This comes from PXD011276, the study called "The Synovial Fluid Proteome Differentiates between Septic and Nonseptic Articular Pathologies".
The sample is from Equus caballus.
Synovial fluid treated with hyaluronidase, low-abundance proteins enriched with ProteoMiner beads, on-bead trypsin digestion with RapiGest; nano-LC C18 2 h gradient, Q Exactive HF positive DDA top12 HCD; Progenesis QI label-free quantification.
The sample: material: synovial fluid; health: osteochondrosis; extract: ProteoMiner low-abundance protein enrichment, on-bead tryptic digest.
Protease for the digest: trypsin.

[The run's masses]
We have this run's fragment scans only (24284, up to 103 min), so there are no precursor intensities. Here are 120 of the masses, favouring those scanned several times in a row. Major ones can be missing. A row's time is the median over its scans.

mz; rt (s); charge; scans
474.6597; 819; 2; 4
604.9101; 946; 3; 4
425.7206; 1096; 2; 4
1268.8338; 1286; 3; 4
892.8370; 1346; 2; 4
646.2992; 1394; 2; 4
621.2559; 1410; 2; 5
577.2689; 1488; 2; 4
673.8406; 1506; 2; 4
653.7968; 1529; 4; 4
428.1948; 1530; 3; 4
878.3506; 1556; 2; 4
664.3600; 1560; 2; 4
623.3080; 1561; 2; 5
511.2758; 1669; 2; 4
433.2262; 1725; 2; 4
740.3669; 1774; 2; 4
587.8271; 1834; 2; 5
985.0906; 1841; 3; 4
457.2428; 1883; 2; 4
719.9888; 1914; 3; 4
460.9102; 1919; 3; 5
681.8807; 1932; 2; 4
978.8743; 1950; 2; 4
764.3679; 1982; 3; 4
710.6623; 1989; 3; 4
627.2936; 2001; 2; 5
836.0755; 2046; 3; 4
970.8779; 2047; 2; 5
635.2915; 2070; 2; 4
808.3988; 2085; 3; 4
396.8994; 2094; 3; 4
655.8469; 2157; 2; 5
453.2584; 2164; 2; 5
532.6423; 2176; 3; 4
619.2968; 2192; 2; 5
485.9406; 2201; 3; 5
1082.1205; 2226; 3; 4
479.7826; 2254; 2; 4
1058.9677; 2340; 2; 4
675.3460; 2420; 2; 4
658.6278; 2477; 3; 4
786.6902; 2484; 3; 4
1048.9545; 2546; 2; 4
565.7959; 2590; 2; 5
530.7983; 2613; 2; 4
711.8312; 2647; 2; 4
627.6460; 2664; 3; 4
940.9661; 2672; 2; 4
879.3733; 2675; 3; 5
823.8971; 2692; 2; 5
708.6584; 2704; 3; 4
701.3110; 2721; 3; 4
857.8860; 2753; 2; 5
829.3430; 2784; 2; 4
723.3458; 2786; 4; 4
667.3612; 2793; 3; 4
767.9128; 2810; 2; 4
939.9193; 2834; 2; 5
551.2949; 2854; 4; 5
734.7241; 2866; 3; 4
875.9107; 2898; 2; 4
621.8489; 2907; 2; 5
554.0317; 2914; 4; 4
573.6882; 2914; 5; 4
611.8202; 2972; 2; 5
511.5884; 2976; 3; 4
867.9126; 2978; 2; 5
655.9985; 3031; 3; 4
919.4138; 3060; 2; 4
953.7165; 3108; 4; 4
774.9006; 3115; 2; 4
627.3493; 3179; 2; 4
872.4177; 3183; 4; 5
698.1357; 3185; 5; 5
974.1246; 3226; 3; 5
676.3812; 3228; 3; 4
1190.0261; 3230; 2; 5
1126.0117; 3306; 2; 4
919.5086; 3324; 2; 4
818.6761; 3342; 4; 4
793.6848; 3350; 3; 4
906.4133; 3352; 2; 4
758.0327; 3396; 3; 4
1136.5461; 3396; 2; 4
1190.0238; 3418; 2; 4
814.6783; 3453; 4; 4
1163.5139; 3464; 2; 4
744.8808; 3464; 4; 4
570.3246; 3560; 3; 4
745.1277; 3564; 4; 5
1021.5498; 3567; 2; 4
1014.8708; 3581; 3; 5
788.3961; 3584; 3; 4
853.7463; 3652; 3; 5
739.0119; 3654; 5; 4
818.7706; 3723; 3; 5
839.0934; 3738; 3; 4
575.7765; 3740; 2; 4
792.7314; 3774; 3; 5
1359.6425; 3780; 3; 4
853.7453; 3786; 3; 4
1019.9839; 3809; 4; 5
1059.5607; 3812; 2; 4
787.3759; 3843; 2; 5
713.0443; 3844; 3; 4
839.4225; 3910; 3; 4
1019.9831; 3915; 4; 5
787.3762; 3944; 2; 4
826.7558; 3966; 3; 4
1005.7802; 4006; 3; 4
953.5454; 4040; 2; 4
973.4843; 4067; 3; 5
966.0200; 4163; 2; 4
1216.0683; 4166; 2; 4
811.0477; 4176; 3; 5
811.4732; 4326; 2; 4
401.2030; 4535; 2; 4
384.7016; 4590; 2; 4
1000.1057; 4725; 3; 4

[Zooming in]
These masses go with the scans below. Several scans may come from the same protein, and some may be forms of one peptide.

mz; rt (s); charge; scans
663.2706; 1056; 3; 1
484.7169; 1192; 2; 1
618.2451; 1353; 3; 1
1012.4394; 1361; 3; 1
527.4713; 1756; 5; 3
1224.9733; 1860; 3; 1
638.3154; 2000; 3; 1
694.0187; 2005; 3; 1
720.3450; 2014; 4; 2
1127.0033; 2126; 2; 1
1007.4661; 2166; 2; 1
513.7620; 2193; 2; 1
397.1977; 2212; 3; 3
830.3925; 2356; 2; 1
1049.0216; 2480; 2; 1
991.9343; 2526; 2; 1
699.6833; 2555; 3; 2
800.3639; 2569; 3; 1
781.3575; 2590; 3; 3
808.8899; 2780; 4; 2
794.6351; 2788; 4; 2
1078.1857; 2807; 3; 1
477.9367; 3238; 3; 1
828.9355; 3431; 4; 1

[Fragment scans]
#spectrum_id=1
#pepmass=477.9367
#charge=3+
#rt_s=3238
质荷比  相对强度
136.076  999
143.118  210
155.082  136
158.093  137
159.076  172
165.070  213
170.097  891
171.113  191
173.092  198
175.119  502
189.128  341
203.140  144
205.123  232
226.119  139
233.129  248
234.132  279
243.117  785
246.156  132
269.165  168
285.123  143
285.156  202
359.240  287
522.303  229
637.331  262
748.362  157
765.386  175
Annotated peaks: 136.08 is Imm-Y, 143.12 is a2, 158.09 is y1-NH3, 171.11 is b2, 175.12 is y1, 246.16 is y2, 285.16 is int(AVN), 359.24 is y3, 522.30 is y4, 637.33 is y5, 748.36 is y6-NH3, 765.39 is y6
Leading candidate: VAVNGLLQDYLAR (prob. 0.99)

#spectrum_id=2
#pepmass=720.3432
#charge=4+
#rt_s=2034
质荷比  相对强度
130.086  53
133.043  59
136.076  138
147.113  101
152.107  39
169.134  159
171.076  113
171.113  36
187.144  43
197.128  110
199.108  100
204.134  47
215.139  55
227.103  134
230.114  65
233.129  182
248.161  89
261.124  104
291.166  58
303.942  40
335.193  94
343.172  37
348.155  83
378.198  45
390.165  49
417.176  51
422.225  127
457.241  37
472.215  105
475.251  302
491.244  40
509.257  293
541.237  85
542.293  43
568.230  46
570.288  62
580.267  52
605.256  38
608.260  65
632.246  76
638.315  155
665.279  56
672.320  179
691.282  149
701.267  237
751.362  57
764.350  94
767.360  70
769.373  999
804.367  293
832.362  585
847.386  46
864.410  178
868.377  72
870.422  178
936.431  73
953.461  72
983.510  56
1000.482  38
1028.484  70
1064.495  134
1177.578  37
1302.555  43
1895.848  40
Annotated peaks: 130.09 is y1-NH3, 133.04 is Imm-C(cam), 136.08 is Imm-Y, 147.11 is y1, 169.13 is int(PV-CO), 171.11 is int(TP-CO), 187.14 is int(LT-CO), 197.13 is int(PV), 199.11 is int(TP), 215.14 is int(LT), 233.13 is int(PY-CO), 248.16 is y2, 261.12 is int(PY), 335.19 is y3, 343.17 is b2, 348.16 is int(PYS), 422.23 is y4, 472.22 is b3, 491.24 is y5-H2O, 509.26 is y5, 608.26 is int(PVC(+57.02)GGH), 632.25 is b4, 672.32 is y6, 701.27 is b5-H2O, 751.36 is y7-H2O, 769.37 is y7, 804.37 is a6, 832.36 is b6, 870.42 is y8, 983.51 is y9, 1000.48 is a8, 1028.48 is b8, 1302.56 is b11, 1895.85 is b17
Leading candidate: (+57.02)-REEC(+57.02)SIPVC(+57.02)GGHGVTAQLTPYSSSTK (prob. 0.75) / something unlisted (prob. 0.25)

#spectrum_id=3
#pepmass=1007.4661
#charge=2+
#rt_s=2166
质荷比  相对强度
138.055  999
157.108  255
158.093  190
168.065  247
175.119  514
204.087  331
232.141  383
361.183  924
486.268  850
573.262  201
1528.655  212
Annotated peaks: 157.11 is y1-H2O, 158.09 is y1-NH3, 175.12 is y1, 232.14 is y2, 361.18 is y3, 486.27 is b4, 573.26 is y5
Leading candidate: RITDNMFC(+57.02)AGFKPDEGR (prob. 0.90)

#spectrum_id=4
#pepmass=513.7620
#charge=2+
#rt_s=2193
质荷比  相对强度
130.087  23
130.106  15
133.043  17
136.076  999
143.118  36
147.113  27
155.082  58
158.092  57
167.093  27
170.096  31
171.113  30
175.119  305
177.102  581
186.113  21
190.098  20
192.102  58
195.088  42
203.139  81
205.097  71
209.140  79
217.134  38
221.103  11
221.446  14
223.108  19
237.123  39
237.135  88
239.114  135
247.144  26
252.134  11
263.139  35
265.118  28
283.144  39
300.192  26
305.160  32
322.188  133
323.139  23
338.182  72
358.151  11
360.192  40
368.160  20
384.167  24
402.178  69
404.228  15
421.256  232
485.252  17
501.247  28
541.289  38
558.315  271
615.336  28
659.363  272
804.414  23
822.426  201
Annotated peaks: 136.08 is Imm-Y, 158.09 is y1-NH3, 175.12 is y1, 177.10 is a2, 205.10 is b2, 209.14 is int(HV-CO), 221.10 is int(TH-H2O), 237.12 is int(YT-CO), 237.14 is int(HV), 239.11 is int(TH), 247.14 is int(VF), 265.12 is int(YT), 305.16 is y2-NH3, 322.19 is y2, 338.18 is int(THV), 368.16 is b3, 384.17 is int(YTH-H2O), 402.18 is int(YTH), 404.23 is y3-NH3, 421.26 is y3, 485.25 is y7^2+, 501.25 is int(YTHV), 541.29 is y4-NH3, 558.32 is y4, 659.36 is y5, 804.41 is y6-H2O, 822.43 is y6
Leading candidate: GFYTHVFR (prob. 0.99)

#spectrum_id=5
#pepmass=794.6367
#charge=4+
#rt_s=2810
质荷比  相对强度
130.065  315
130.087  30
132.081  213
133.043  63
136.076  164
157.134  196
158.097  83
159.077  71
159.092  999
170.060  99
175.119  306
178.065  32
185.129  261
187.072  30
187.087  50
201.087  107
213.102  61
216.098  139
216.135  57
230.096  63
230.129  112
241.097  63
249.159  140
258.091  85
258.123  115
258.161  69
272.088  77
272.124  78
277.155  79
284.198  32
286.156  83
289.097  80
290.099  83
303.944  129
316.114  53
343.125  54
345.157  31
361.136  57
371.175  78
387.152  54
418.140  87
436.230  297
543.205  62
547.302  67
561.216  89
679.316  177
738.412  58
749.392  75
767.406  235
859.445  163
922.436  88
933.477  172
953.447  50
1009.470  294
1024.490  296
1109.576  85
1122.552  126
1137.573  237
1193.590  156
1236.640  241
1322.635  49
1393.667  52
Annotated peaks: 133.04 is Imm-C(cam), 157.13 is a2, 159.08 is int(AS), 159.09 is Imm-W, 175.12 is y1, 185.13 is b2, 187.07 is int(DA), 201.09 is int(AE), 216.14 is int(SK), 230.10 is int(PC(+57.02)-CO), 230.13 is int(WA-CO), 258.09 is int(PC(+57.02)), 258.12 is int(WA), 258.16 is int(VW-CO), 272.09 is int(SSD-H2O), 272.12 is int(AEA), 284.20 is b3, 286.16 is int(VW), 290.10 is int(SSD), 316.11 is int(DAE), 345.16 is int(WAS), 361.14 is int(ASSD), 371.18 is int(PC(+57.02)L), 387.15 is int(DAEA), 436.23 is y3, 679.32 is y5, 749.39 is b8-H2O, 767.41 is b8, 922.44 is y7, 1009.47 is y8, 1024.49 is b10, 1109.58 is a11, 1122.55 is y9, 1137.57 is b11, 1193.59 is y10, 1236.64 is b12, 1322.64 is y11, 1393.67 is y12
Leading candidate: LAVTTHGSPC(+57.02)LVWASSDAEALSKDQDFNR (prob. 0.99)

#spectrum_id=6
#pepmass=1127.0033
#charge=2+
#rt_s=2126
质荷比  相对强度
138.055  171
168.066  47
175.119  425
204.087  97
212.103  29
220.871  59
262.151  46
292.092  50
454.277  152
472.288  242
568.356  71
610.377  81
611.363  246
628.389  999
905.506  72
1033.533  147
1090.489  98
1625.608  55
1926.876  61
Annotated peaks: 175.12 is y1, 212.10 is b2, 454.28 is int(PTVR), 610.38 is y5-H2O, 611.36 is y5-NH3, 628.39 is y5, 1625.61 is b15, 1926.88 is y17
Leading candidate: NPDGSSSGPWC(+57.02)YTTDPTVRR (prob. 0.60) / something unlisted (prob. 0.40)

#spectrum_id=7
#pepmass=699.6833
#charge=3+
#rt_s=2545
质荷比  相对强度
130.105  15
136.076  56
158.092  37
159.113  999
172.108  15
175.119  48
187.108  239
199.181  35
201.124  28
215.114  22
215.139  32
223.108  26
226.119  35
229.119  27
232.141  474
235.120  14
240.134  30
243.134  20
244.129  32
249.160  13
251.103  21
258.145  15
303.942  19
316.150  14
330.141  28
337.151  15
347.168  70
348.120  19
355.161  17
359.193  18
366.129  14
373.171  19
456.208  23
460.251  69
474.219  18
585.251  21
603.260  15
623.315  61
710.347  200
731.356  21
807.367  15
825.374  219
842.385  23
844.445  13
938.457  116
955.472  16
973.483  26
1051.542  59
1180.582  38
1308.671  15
Annotated peaks: 136.08 is Imm-Y, 158.09 is y1-NH3, 159.11 is a2, 175.12 is y1, 187.11 is b2, 201.12 is int(VE-CO), 215.11 is y2-NH3, 215.14 is int(EL-CO), 223.11 is int(SY-CO), 229.12 is int(VE), 232.14 is y2, 240.13 is int(EK-H2O), 243.13 is int(EL), 244.13 is int(DK), 251.10 is int(SY), 258.15 is int(EK), 316.15 is b3, 330.14 is y3-NH3, 347.17 is y3, 348.12 is int(DSY-H2O), 355.16 is int(EDK-H2O), 359.19 is int(KTE), 366.13 is int(DSY), 373.17 is int(EDK), 460.25 is y4, 474.22 is int(EDKT), 623.32 is y5, 710.35 is y6, 807.37 is y7-H2O, 825.37 is y7, 938.46 is y8, 1051.54 is y9, 1180.58 is y10, 1308.67 is y11
Leading candidate: SVEDKTEKELLDSYIDGR (prob. 0.99)

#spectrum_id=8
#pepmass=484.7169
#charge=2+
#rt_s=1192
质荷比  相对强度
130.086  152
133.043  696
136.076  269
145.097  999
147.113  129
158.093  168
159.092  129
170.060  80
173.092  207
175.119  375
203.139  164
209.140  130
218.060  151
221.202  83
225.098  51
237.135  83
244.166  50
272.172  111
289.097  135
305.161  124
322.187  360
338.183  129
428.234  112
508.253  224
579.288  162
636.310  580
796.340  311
Annotated peaks: 133.04 is Imm-C(cam), 145.10 is a2, 158.09 is y1-NH3, 173.09 is b2, 175.12 is y1, 218.06 is int(C(+57.02)G), 289.10 is int(AC(+57.02)G), 305.16 is y2-NH3, 322.19 is y2, 508.25 is y4, 579.29 is y5, 636.31 is y6, 796.34 is y7
Leading candidate: TAC(+57.02)GAGEFR (prob. 0.99)

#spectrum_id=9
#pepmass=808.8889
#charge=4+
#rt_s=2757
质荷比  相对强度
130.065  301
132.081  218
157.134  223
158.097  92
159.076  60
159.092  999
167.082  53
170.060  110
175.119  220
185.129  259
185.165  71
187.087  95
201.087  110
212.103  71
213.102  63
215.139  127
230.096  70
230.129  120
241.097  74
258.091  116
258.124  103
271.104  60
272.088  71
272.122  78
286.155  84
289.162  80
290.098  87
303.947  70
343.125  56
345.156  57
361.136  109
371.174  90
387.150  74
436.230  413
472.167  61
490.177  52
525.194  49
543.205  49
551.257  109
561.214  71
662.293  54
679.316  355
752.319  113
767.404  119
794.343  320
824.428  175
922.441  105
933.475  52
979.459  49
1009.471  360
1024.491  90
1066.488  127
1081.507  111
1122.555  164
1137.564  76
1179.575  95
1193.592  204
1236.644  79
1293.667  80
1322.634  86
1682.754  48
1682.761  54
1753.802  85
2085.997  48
Compared with scan 5, the neutral mass is about 57.01 Da heavier. Shared peaks include scan 5's y1, y3, y5, y7, y8, y9, y10 and y11. Moved by the same mass: scan 5's b8 to 824.43, b10 to 1081.51, b12 to 1293.67.
Annotated peaks: 157.13 is a2, 159.08 is int(AS), 159.09 is Imm-W, 175.12 is y1, 185.13 is b2, 201.09 is int(AE), 230.10 is int(PC(+57.02)-CO), 230.13 is int(WA-CO), 258.09 is int(PC(+57.02)), 258.12 is int(WA), 272.09 is int(SSD-H2O), 286.16 is int(VW), 289.16 is y2, 290.10 is int(SSD), 345.16 is int(WAS), 361.14 is int(ASSD), 371.17 is int(PC(+57.02)L), 387.15 is int(DAEA), 436.23 is y3, 551.26 is y4, 662.29 is y5-NH3, 679.32 is y5, 794.34 is y6, 824.43 is b8, 922.44 is y7, 1009.47 is y8, 1081.51 is b10, 1122.56 is y9, 1193.59 is y10, 1293.67 is b12, 1322.63 is y11, 1682.76 is y15, 1753.80 is y16
Leading candidate: LAVTTH(+57.02)GSPC(+57.02)LVWASSDAEALSKDQDFNR (prob. 0.55) / (+57.02)-LAVTTHGSPC(+57.02)LVWASSDAEALSKDQDFNR (prob. 0.05) / something unlisted (prob. 0.40)

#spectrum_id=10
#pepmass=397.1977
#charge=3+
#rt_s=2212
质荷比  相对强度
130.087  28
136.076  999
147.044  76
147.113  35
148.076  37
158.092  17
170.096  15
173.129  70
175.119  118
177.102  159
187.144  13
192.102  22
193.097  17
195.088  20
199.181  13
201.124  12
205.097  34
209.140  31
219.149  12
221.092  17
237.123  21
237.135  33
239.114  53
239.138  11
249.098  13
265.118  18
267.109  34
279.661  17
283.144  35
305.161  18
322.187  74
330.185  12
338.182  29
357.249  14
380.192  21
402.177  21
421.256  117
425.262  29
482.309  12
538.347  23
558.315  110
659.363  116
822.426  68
Relative to scan 4, the neutral mass is about 163.06 Da heavier. Shared peaks include that scan's y1, y2, y3, y4, y5 and y6.
Annotated peaks: 136.08 is Imm-Y, 158.09 is y1-NH3, 175.12 is y1, 177.10 is int(GF-CO), 193.10 is a2, 205.10 is int(GF), 209.14 is int(HV-CO), 221.09 is b2, 237.12 is int(YT-CO), 237.14 is int(HV), 239.11 is int(TH), 265.12 is int(YT), 279.66 is y4^2+, 305.16 is y2-NH3, 322.19 is y2, 330.19 is y5^2+, 338.18 is int(THV), 402.18 is int(YTH), 421.26 is y3, 558.32 is y4, 659.36 is y5, 822.43 is y6
Leading candidate: YGFYTHVFR (prob. 0.99)

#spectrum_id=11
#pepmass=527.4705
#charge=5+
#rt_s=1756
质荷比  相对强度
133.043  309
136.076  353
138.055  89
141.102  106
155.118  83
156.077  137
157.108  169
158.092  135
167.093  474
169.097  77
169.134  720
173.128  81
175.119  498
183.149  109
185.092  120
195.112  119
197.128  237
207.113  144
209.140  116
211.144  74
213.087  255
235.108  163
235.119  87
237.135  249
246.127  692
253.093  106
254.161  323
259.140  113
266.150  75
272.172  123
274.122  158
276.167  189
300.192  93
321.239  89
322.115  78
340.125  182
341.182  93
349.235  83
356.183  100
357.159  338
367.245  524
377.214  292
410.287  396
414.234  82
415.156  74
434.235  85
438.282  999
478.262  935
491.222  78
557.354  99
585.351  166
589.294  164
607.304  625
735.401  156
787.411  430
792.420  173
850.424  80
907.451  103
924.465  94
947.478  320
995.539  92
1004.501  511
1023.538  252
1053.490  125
Annotated peaks: 133.04 is Imm-C(cam), 157.11 is y1-H2O, 158.09 is y1-NH3, 169.13 is int(PV-CO), 175.12 is y1, 183.15 is int(PI-CO), 185.09 is int(PD-CO), 197.13 is int(PV), 207.11 is int(FS-CO), 211.14 is int(PI), 213.09 is int(PD), 235.11 is int(FS), 237.14 is b2-NH3, 246.13 is int(C(+57.02)L-CO), 253.09 is int(DH), 254.16 is b2, 259.14 is y2-NH3, 274.12 is int(C(+57.02)L), 276.17 is y2, 322.12 is int(SDH-H2O), 340.13 is int(SDH), 341.18 is int(PDK), 349.24 is b3-H2O, 357.16 is int(PVC(+57.02)), 367.25 is b3, 377.21 is y3, 410.29 is a4, 438.28 is b4, 478.26 is y4, 557.35 is a5, 585.35 is b5, 589.29 is y5-H2O, 607.30 is y5, 735.40 is y6, 787.41 is b7, 850.42 is y7, 924.47 is b8, 947.48 is y8, 995.54 is a9, 1023.54 is b9
Leading candidate: RPIAFSDHVH(+57.02)PVC(+57.02)LPDKETTTR (prob. 0.40) / RPIAFSDHVHPVC(+57.02)LPDK(+57.02)ETTTR (prob. 0.25) / RPIAFSDHVHPVC(+57.02)LPD(+57.02)KETTTR (prob. 0.10) / something unlisted (prob. 0.25)

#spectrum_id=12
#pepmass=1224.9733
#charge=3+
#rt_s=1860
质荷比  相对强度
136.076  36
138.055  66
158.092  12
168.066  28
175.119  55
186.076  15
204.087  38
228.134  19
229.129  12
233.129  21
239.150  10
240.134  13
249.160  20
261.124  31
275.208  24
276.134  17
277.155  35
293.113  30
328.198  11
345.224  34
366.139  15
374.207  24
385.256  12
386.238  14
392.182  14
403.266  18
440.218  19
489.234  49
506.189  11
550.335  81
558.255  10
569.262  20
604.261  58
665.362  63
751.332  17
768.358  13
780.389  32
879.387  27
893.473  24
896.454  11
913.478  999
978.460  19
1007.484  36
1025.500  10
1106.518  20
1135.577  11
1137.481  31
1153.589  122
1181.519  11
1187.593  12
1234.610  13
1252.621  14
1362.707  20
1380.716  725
Annotated peaks: none made
Leading candidate: no reliable match

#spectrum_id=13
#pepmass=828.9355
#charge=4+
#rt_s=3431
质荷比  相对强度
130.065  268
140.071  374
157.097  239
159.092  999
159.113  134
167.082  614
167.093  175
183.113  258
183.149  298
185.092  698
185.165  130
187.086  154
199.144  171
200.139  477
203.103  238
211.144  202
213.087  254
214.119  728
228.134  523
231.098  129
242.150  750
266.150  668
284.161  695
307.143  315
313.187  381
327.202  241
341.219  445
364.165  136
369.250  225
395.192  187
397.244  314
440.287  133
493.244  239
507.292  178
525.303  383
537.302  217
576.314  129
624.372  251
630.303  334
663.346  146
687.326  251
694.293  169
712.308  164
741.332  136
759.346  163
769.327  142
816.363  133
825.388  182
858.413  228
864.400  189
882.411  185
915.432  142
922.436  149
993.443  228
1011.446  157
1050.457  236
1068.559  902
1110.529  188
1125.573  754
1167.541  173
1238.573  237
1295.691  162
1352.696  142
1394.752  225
Annotated peaks: 159.09 is Imm-W, 203.10 is a2, 213.09 is b2-H2O, 231.10 is b2, 266.15 is int(PSV-H2O), 284.16 is int(PSV), 307.14 is y2, 313.19 is int(VVN), 327.20 is int(QVV), 341.22 is int(VLQ), 397.24 is int(PSVL), 440.29 is int(VLQV), 493.24 is y4, 525.30 is int(PSVLQ), 624.37 is int(PSVLQV), 687.33 is y5, 694.29 is b6-H2O, 712.31 is b6, 816.36 is y6, 825.39 is b7, 864.40 is b8-H2O, 882.41 is b8, 915.43 is y7, 993.44 is b9-H2O, 1011.45 is b9, 1110.53 is b10, 1125.57 is y9, 1238.57 is b11, 1352.70 is y11
Leading candidate: ETWTGHIGEVQPSVLQVVNLPIVEH(+57.02)SVC(+57.02)K (prob. 0.40) / ETWTGHIGEVQPSVLQVVNLPIVE(+57.02)HSVC(+57.02)K (prob. 0.10) / something unlisted (prob. 0.50)

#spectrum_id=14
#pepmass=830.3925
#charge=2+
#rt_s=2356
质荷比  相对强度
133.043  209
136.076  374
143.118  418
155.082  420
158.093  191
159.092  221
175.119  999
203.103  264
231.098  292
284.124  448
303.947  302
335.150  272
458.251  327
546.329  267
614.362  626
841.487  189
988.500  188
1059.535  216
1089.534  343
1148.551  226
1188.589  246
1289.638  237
Annotated peaks: 136.08 is Imm-Y, 155.08 is b2, 158.09 is y1-NH3, 159.09 is Imm-W, 175.12 is y1, 203.10 is int(TE-CO), 231.10 is int(TE), 284.12 is b3, 458.25 is y3, 988.50 is y8, 1059.54 is y9, 1188.59 is y10, 1289.64 is y11
Leading candidate: PGESTEANGPVYPWR (prob. 0.99)

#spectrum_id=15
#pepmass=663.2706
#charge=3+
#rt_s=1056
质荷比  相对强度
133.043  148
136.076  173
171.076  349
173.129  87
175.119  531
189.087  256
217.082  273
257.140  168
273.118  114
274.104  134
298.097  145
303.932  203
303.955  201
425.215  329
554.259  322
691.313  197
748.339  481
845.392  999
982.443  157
Annotated peaks: 133.04 is Imm-C(cam), 136.08 is Imm-Y, 175.12 is y1, 189.09 is a2, 217.08 is b2, 274.10 is b3, 298.10 is int(C(+57.02)H), 425.22 is y3, 554.26 is y4, 691.31 is y5, 748.34 is y6, 845.39 is y7, 982.44 is y8
Leading candidate: TDGC(+57.02)QHFC(+57.02)HPGHESYR (prob. 0.99)

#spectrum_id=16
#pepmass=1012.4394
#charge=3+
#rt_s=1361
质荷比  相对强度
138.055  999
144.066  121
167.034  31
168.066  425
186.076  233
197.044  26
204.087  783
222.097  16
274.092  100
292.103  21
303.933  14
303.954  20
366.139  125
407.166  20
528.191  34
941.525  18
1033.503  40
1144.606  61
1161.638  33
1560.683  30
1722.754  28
Annotated peaks: none made
Leading candidate: unidentified

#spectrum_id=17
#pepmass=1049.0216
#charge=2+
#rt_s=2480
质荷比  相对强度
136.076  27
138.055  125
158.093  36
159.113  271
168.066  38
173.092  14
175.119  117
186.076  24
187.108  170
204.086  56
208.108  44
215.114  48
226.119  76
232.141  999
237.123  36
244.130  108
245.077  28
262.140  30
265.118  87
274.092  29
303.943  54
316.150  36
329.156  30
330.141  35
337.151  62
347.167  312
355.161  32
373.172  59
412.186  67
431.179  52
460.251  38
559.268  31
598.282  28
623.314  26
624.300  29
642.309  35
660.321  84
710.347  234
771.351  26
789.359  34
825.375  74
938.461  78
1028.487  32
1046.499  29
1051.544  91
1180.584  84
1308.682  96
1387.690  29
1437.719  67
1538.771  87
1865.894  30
Same neutral mass as scan 7, in a different charge state. Shared peaks include that scan's y4, y5, y6, y7, y8, y9, y10 and y11.
Annotated peaks: 136.08 is Imm-Y, 158.09 is y1-NH3, 159.11 is a2, 175.12 is y1, 187.11 is b2, 215.11 is y2-NH3, 232.14 is y2, 244.13 is int(DK), 245.08 is int(ED), 316.15 is b3, 329.16 is y3-H2O, 330.14 is y3-NH3, 347.17 is y3, 355.16 is int(EDK-H2O), 373.17 is int(EDK), 431.18 is b4, 460.25 is y4, 559.27 is b5, 623.31 is y5, 642.31 is b6-H2O, 660.32 is b6, 710.35 is y6, 771.35 is b7-H2O, 789.36 is b7, 825.38 is y7, 938.46 is y8, 1028.49 is b9-H2O, 1046.50 is b9, 1051.54 is y9, 1180.58 is y10, 1308.68 is y11, 1387.69 is b12, 1437.72 is y12, 1538.77 is y13, 1865.89 is b16
Leading candidate: SVEDKTEKELLDSYIDGR (prob. 0.99)

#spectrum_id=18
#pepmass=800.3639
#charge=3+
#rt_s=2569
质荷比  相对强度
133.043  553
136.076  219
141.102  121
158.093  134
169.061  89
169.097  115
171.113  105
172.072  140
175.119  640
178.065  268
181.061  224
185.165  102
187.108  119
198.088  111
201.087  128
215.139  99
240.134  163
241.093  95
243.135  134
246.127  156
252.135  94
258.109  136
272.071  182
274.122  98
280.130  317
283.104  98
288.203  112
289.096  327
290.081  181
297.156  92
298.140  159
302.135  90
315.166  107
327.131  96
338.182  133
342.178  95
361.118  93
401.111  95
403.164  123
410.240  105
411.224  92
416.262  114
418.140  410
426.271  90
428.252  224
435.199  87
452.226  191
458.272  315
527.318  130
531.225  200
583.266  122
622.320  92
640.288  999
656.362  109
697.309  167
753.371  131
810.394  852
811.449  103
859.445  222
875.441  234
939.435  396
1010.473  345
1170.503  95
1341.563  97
Annotated peaks: 133.04 is Imm-C(cam), 136.08 is Imm-Y, 158.09 is y1-NH3, 171.11 is int(GL), 172.07 is int(GN), 175.12 is y1, 201.09 is int(AE), 215.14 is int(LE-CO), 243.14 is int(LE), 246.13 is int(C(+57.02)L-CO), 258.11 is int(AEG), 272.07 is int(EC(+57.02)-H2O), 274.12 is int(C(+57.02)L), 290.08 is int(EC(+57.02)), 297.16 is b2-H2O, 298.14 is b2-NH3, 315.17 is b2, 338.18 is y2, 361.12 is int(C(+57.02)AE), 403.16 is int(EC(+57.02)L), 410.24 is b3-H2O, 411.22 is b3-NH3, 418.14 is int(C(+57.02)AEG), 428.25 is b3, 435.20 is y3-NH3, 452.23 is y3, 527.32 is b4, 583.27 is y4, 640.29 is y5, 656.36 is b5, 753.37 is y6, 810.39 is y7, 939.44 is y8, 1010.47 is y9, 1170.50 is y10, 1341.56 is y12
Leading candidate: (+57.02)-EKLVEC(+57.02)LEGNC(+57.02)AEGLGMNYR (prob. 0.70) / something unlisted (prob. 0.30)

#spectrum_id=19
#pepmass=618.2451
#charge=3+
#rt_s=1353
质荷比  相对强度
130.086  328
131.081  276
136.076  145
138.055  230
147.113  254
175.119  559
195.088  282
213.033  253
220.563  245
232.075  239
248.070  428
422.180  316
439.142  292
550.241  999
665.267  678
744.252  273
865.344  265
Annotated peaks: 175.12 is y1, 195.09 is int(HG), 232.08 is int(C(+57.02)A), 248.07 is b2, 422.18 is y3, 550.24 is y5, 665.27 is y6, 744.25 is b7, 865.34 is y8
Leading candidate: SC(+57.02)AC(+57.02)AHGMLAEDGASC(+57.02)R (prob. 0.90)

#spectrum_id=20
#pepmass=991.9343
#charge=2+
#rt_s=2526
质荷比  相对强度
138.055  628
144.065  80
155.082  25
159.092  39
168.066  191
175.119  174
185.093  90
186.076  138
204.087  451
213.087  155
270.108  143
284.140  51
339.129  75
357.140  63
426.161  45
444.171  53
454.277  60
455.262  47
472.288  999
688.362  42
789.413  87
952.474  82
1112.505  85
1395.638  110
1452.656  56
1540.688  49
Annotated peaks: 155.08 is int(GP), 159.09 is Imm-W, 175.12 is y1, 185.09 is a2, 213.09 is b2, 270.11 is b3, 284.14 is int(PW), 339.13 is b4-H2O, 357.14 is b4, 426.16 is b5-H2O, 444.17 is b5, 454.28 is y4-H2O, 455.26 is y4-NH3, 472.29 is y4, 688.36 is y6, 789.41 is y7, 952.47 is y8, 1112.51 is y9, 1395.64 is y11, 1452.66 is y12
Leading candidate: PDGSSSGPWC(+57.02)YTTDPTVR (prob. 0.99)

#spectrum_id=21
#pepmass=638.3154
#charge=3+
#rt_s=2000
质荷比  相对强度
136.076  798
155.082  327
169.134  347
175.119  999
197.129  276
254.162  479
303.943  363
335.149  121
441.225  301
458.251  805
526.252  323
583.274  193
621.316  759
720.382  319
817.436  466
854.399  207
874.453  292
Annotated peaks: 136.08 is Imm-Y, 155.08 is int(PG), 169.13 is int(PV-CO), 175.12 is y1, 197.13 is int(PV), 254.16 is b2, 441.23 is y3-NH3, 458.25 is y3, 621.32 is y4, 720.38 is y5, 817.44 is y6, 854.40 is b8, 874.45 is y7
Leading candidate: PRPGESTEANGPVYPWR (prob. 0.99)

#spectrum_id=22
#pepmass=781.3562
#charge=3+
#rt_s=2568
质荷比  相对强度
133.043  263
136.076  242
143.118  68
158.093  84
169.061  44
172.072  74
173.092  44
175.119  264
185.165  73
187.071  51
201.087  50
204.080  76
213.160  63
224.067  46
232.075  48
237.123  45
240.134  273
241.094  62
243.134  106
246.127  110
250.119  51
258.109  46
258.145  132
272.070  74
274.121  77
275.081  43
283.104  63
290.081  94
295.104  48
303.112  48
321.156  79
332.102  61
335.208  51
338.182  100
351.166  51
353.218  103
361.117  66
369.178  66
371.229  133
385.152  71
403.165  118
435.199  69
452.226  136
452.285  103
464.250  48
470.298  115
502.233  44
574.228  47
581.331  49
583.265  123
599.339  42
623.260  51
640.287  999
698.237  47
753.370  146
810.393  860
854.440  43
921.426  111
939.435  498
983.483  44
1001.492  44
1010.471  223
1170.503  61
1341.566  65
Annotated peaks: 133.04 is Imm-C(cam), 136.08 is Imm-Y, 158.09 is y1-NH3, 169.06 is int(EG-H2O), 172.07 is int(GN), 173.09 is int(AE-CO), 175.12 is y1, 185.17 is int(LV-CO), 187.07 is int(EG), 201.09 is int(AE), 204.08 is int(C(+57.02)A-CO), 213.16 is int(LV), 232.08 is int(C(+57.02)A), 240.13 is b2-H2O, 243.13 is int(LE), 246.13 is int(C(+57.02)L-CO), 258.11 is int(AEG), 258.15 is b2, 272.07 is int(EC(+57.02)-H2O), 274.12 is int(C(+57.02)L), 275.08 is int(NC(+57.02)), 290.08 is int(EC(+57.02)), 303.11 is int(GMN), 321.16 is y2-NH3, 332.10 is int(GNC(+57.02)), 338.18 is y2, 353.22 is b3-H2O, 361.12 is int(C(+57.02)AE), 371.23 is b3, 385.15 is int(EC(+57.02)L-H2O), 403.17 is int(EC(+57.02)L), 435.20 is y3-NH3, 452.23 is y3, 452.29 is b4-H2O, 470.30 is b4, 502.23 is int(LVEC(+57.02)), 581.33 is b5-H2O, 583.27 is y4, 599.34 is b5, 623.26 is y5-NH3, 640.29 is y5, 753.37 is y6, 810.39 is y7, 854.44 is b7-H2O, 921.43 is y8-H2O, 939.44 is y8, 983.48 is b8-H2O, 1001.49 is b8, 1010.47 is y9, 1170.50 is y10, 1341.57 is y12
Leading candidate: EKLVEC(+57.02)LEGNC(+57.02)AEGLGMNYR (prob. 0.99)

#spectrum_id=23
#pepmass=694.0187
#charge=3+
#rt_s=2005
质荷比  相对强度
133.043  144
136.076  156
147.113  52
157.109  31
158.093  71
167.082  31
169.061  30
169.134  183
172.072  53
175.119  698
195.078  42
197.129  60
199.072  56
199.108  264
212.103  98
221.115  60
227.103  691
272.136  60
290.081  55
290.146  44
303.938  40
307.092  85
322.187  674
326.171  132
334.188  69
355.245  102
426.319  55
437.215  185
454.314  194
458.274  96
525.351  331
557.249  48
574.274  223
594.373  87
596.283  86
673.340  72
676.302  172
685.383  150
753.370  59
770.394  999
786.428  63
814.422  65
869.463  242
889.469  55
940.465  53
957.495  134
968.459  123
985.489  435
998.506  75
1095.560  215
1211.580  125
Annotated peaks: 133.04 is Imm-C(cam), 157.11 is y1-H2O, 158.09 is y1-NH3, 169.13 is int(VP-CO), 172.07 is int(GN), 175.12 is y1, 197.13 is int(VP), 199.11 is int(PE-CO), 212.10 is int(NP), 227.10 is int(PE), 272.14 is y2-H2O, 290.08 is int(C(+57.02)E), 290.15 is y2, 326.17 is int(PEV), 334.19 is b6-H2O^2+, 355.25 is b3, 426.32 is a4, 437.22 is y3, 454.31 is b4, 525.35 is b5, 557.25 is y4-NH3, 574.27 is y4, 596.28 is int(PVHFD), 673.34 is y5, 685.38 is b6, 753.37 is y6-NH3, 770.39 is y6, 786.43 is a7, 814.42 is b7, 869.46 is y7, 957.50 is a9, 968.46 is b9-NH3, 985.49 is b9, 998.51 is y8, 1095.56 is y9, 1211.58 is b11
Leading candidate: RVVVAC(+57.02)EGNPEVPVHFDR (prob. 0.99)

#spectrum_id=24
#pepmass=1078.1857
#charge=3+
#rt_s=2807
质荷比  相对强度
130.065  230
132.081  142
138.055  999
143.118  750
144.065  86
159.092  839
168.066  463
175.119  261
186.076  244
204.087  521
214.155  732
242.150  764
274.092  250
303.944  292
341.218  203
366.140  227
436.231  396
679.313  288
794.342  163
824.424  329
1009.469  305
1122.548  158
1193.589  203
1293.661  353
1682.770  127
Annotated peaks: 143.12 is a1, 159.09 is Imm-W, 175.12 is y1, 214.16 is a2, 242.15 is b2, 341.22 is b3, 436.23 is y3, 679.31 is y5, 794.34 is y6, 824.42 is b8, 1009.47 is y8, 1122.55 is y9, 1193.59 is y10, 1293.66 is b12, 1682.77 is y15
Leading candidate: (+57.02)-LAVTTHGSPC(+57.02)LVWASSDAEALSKDQDFNR (prob. 0.35) / something unlisted (prob. 0.65)

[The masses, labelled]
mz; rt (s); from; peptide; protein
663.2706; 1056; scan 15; TDGC(+57.02)QHFC(+57.02)HPGHESYR; PROZ
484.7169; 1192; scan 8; TAC(+57.02)GAGEFR; LRP1
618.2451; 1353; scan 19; SC(+57.02)AC(+57.02)AHGMLAEDGASC(+57.02)R; LRP1
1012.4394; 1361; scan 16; unknown; -
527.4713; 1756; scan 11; RPIAFSDHVH(+57.02)PVC(+57.02)LPDKETTTR (only a guess); Prothrombin (F7BFJ1), if the peptide is right
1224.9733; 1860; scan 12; unknown; -
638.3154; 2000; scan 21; PRPGESTEANGPVYPWR; CILP2
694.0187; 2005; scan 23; RVVVAC(+57.02)EGNPEVPVHFDR; RNASE4
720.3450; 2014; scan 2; (+57.02)-REEC(+57.02)SIPVC(+57.02)GGHGVTAQLTPYSSSTK (uncertain); Prothrombin (F7BFJ1), if the peptide is right
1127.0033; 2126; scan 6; NPDGSSSGPWC(+57.02)YTTDPTVRR (uncertain); Prothrombin (F7BFJ1), if the peptide is right
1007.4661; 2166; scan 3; RITDNMFC(+57.02)AGFKPDEGR; Prothrombin (F7BFJ1)
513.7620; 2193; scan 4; GFYTHVFR; Prothrombin (F7BFJ1)
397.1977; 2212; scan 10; YGFYTHVFR; Prothrombin (F7BFJ1)
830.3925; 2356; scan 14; PGESTEANGPVYPWR; CILP2
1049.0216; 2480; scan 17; SVEDKTEKELLDSYIDGR; Prothrombin (F7BFJ1)
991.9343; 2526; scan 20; PDGSSSGPWC(+57.02)YTTDPTVR; Prothrombin (F7BFJ1)
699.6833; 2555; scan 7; SVEDKTEKELLDSYIDGR; Prothrombin (F7BFJ1)
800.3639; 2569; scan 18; (+57.02)-EKLVEC(+57.02)LEGNC(+57.02)AEGLGMNYR (uncertain); Prothrombin (F7BFJ1), if the peptide is right
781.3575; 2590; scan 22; EKLVEC(+57.02)LEGNC(+57.02)AEGLGMNYR; Prothrombin (F7BFJ1)
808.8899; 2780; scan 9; LAVTTH(+57.02)GSPC(+57.02)LVWASSDAEALSKDQDFNR (uncertain); Prothrombin (F7BFJ1), if the peptide is right
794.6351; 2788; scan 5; LAVTTHGSPC(+57.02)LVWASSDAEALSKDQDFNR; Prothrombin (F7BFJ1)
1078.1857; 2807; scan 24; (+57.02)-LAVTTHGSPC(+57.02)LVWASSDAEALSKDQDFNR (only a guess); Prothrombin (F7BFJ1), if the peptide is right
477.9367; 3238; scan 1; VAVNGLLQDYLAR; CILP2
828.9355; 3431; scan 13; ETWTGHIGEVQPSVLQVVNLPIVEH(+57.02)SVC(+57.02)K (only a guess); Prothrombin (F7BFJ1), if the peptide is right

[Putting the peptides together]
- Scans 1, 14 and 21: 3 peptides of Cartilage intermediate layer protein 2 (CILP2, F7CCP9). These scans cover residues 867-883 and 1022-1034 of its 1157 residues.
- Scans 3, 4, 5, 7, 10, 17, 20 and 22: 7 peptides of Prothrombin (F2, F7BFJ1). These scans cover residues 99-118, 161-178, 225-253, 346-363, 543-559 and 600-608 of its 622 residues. Scans 2, 6, 9, 11, 13, 18 and 24 may belong here too.
- Scans 8 and 19: 2 peptides of Prolow-density lipoprotein receptor-related protein 1 (LRP1, F6PMY4). These scans cover residues 2196-2212 and 2620-2628 of its 4561 residues.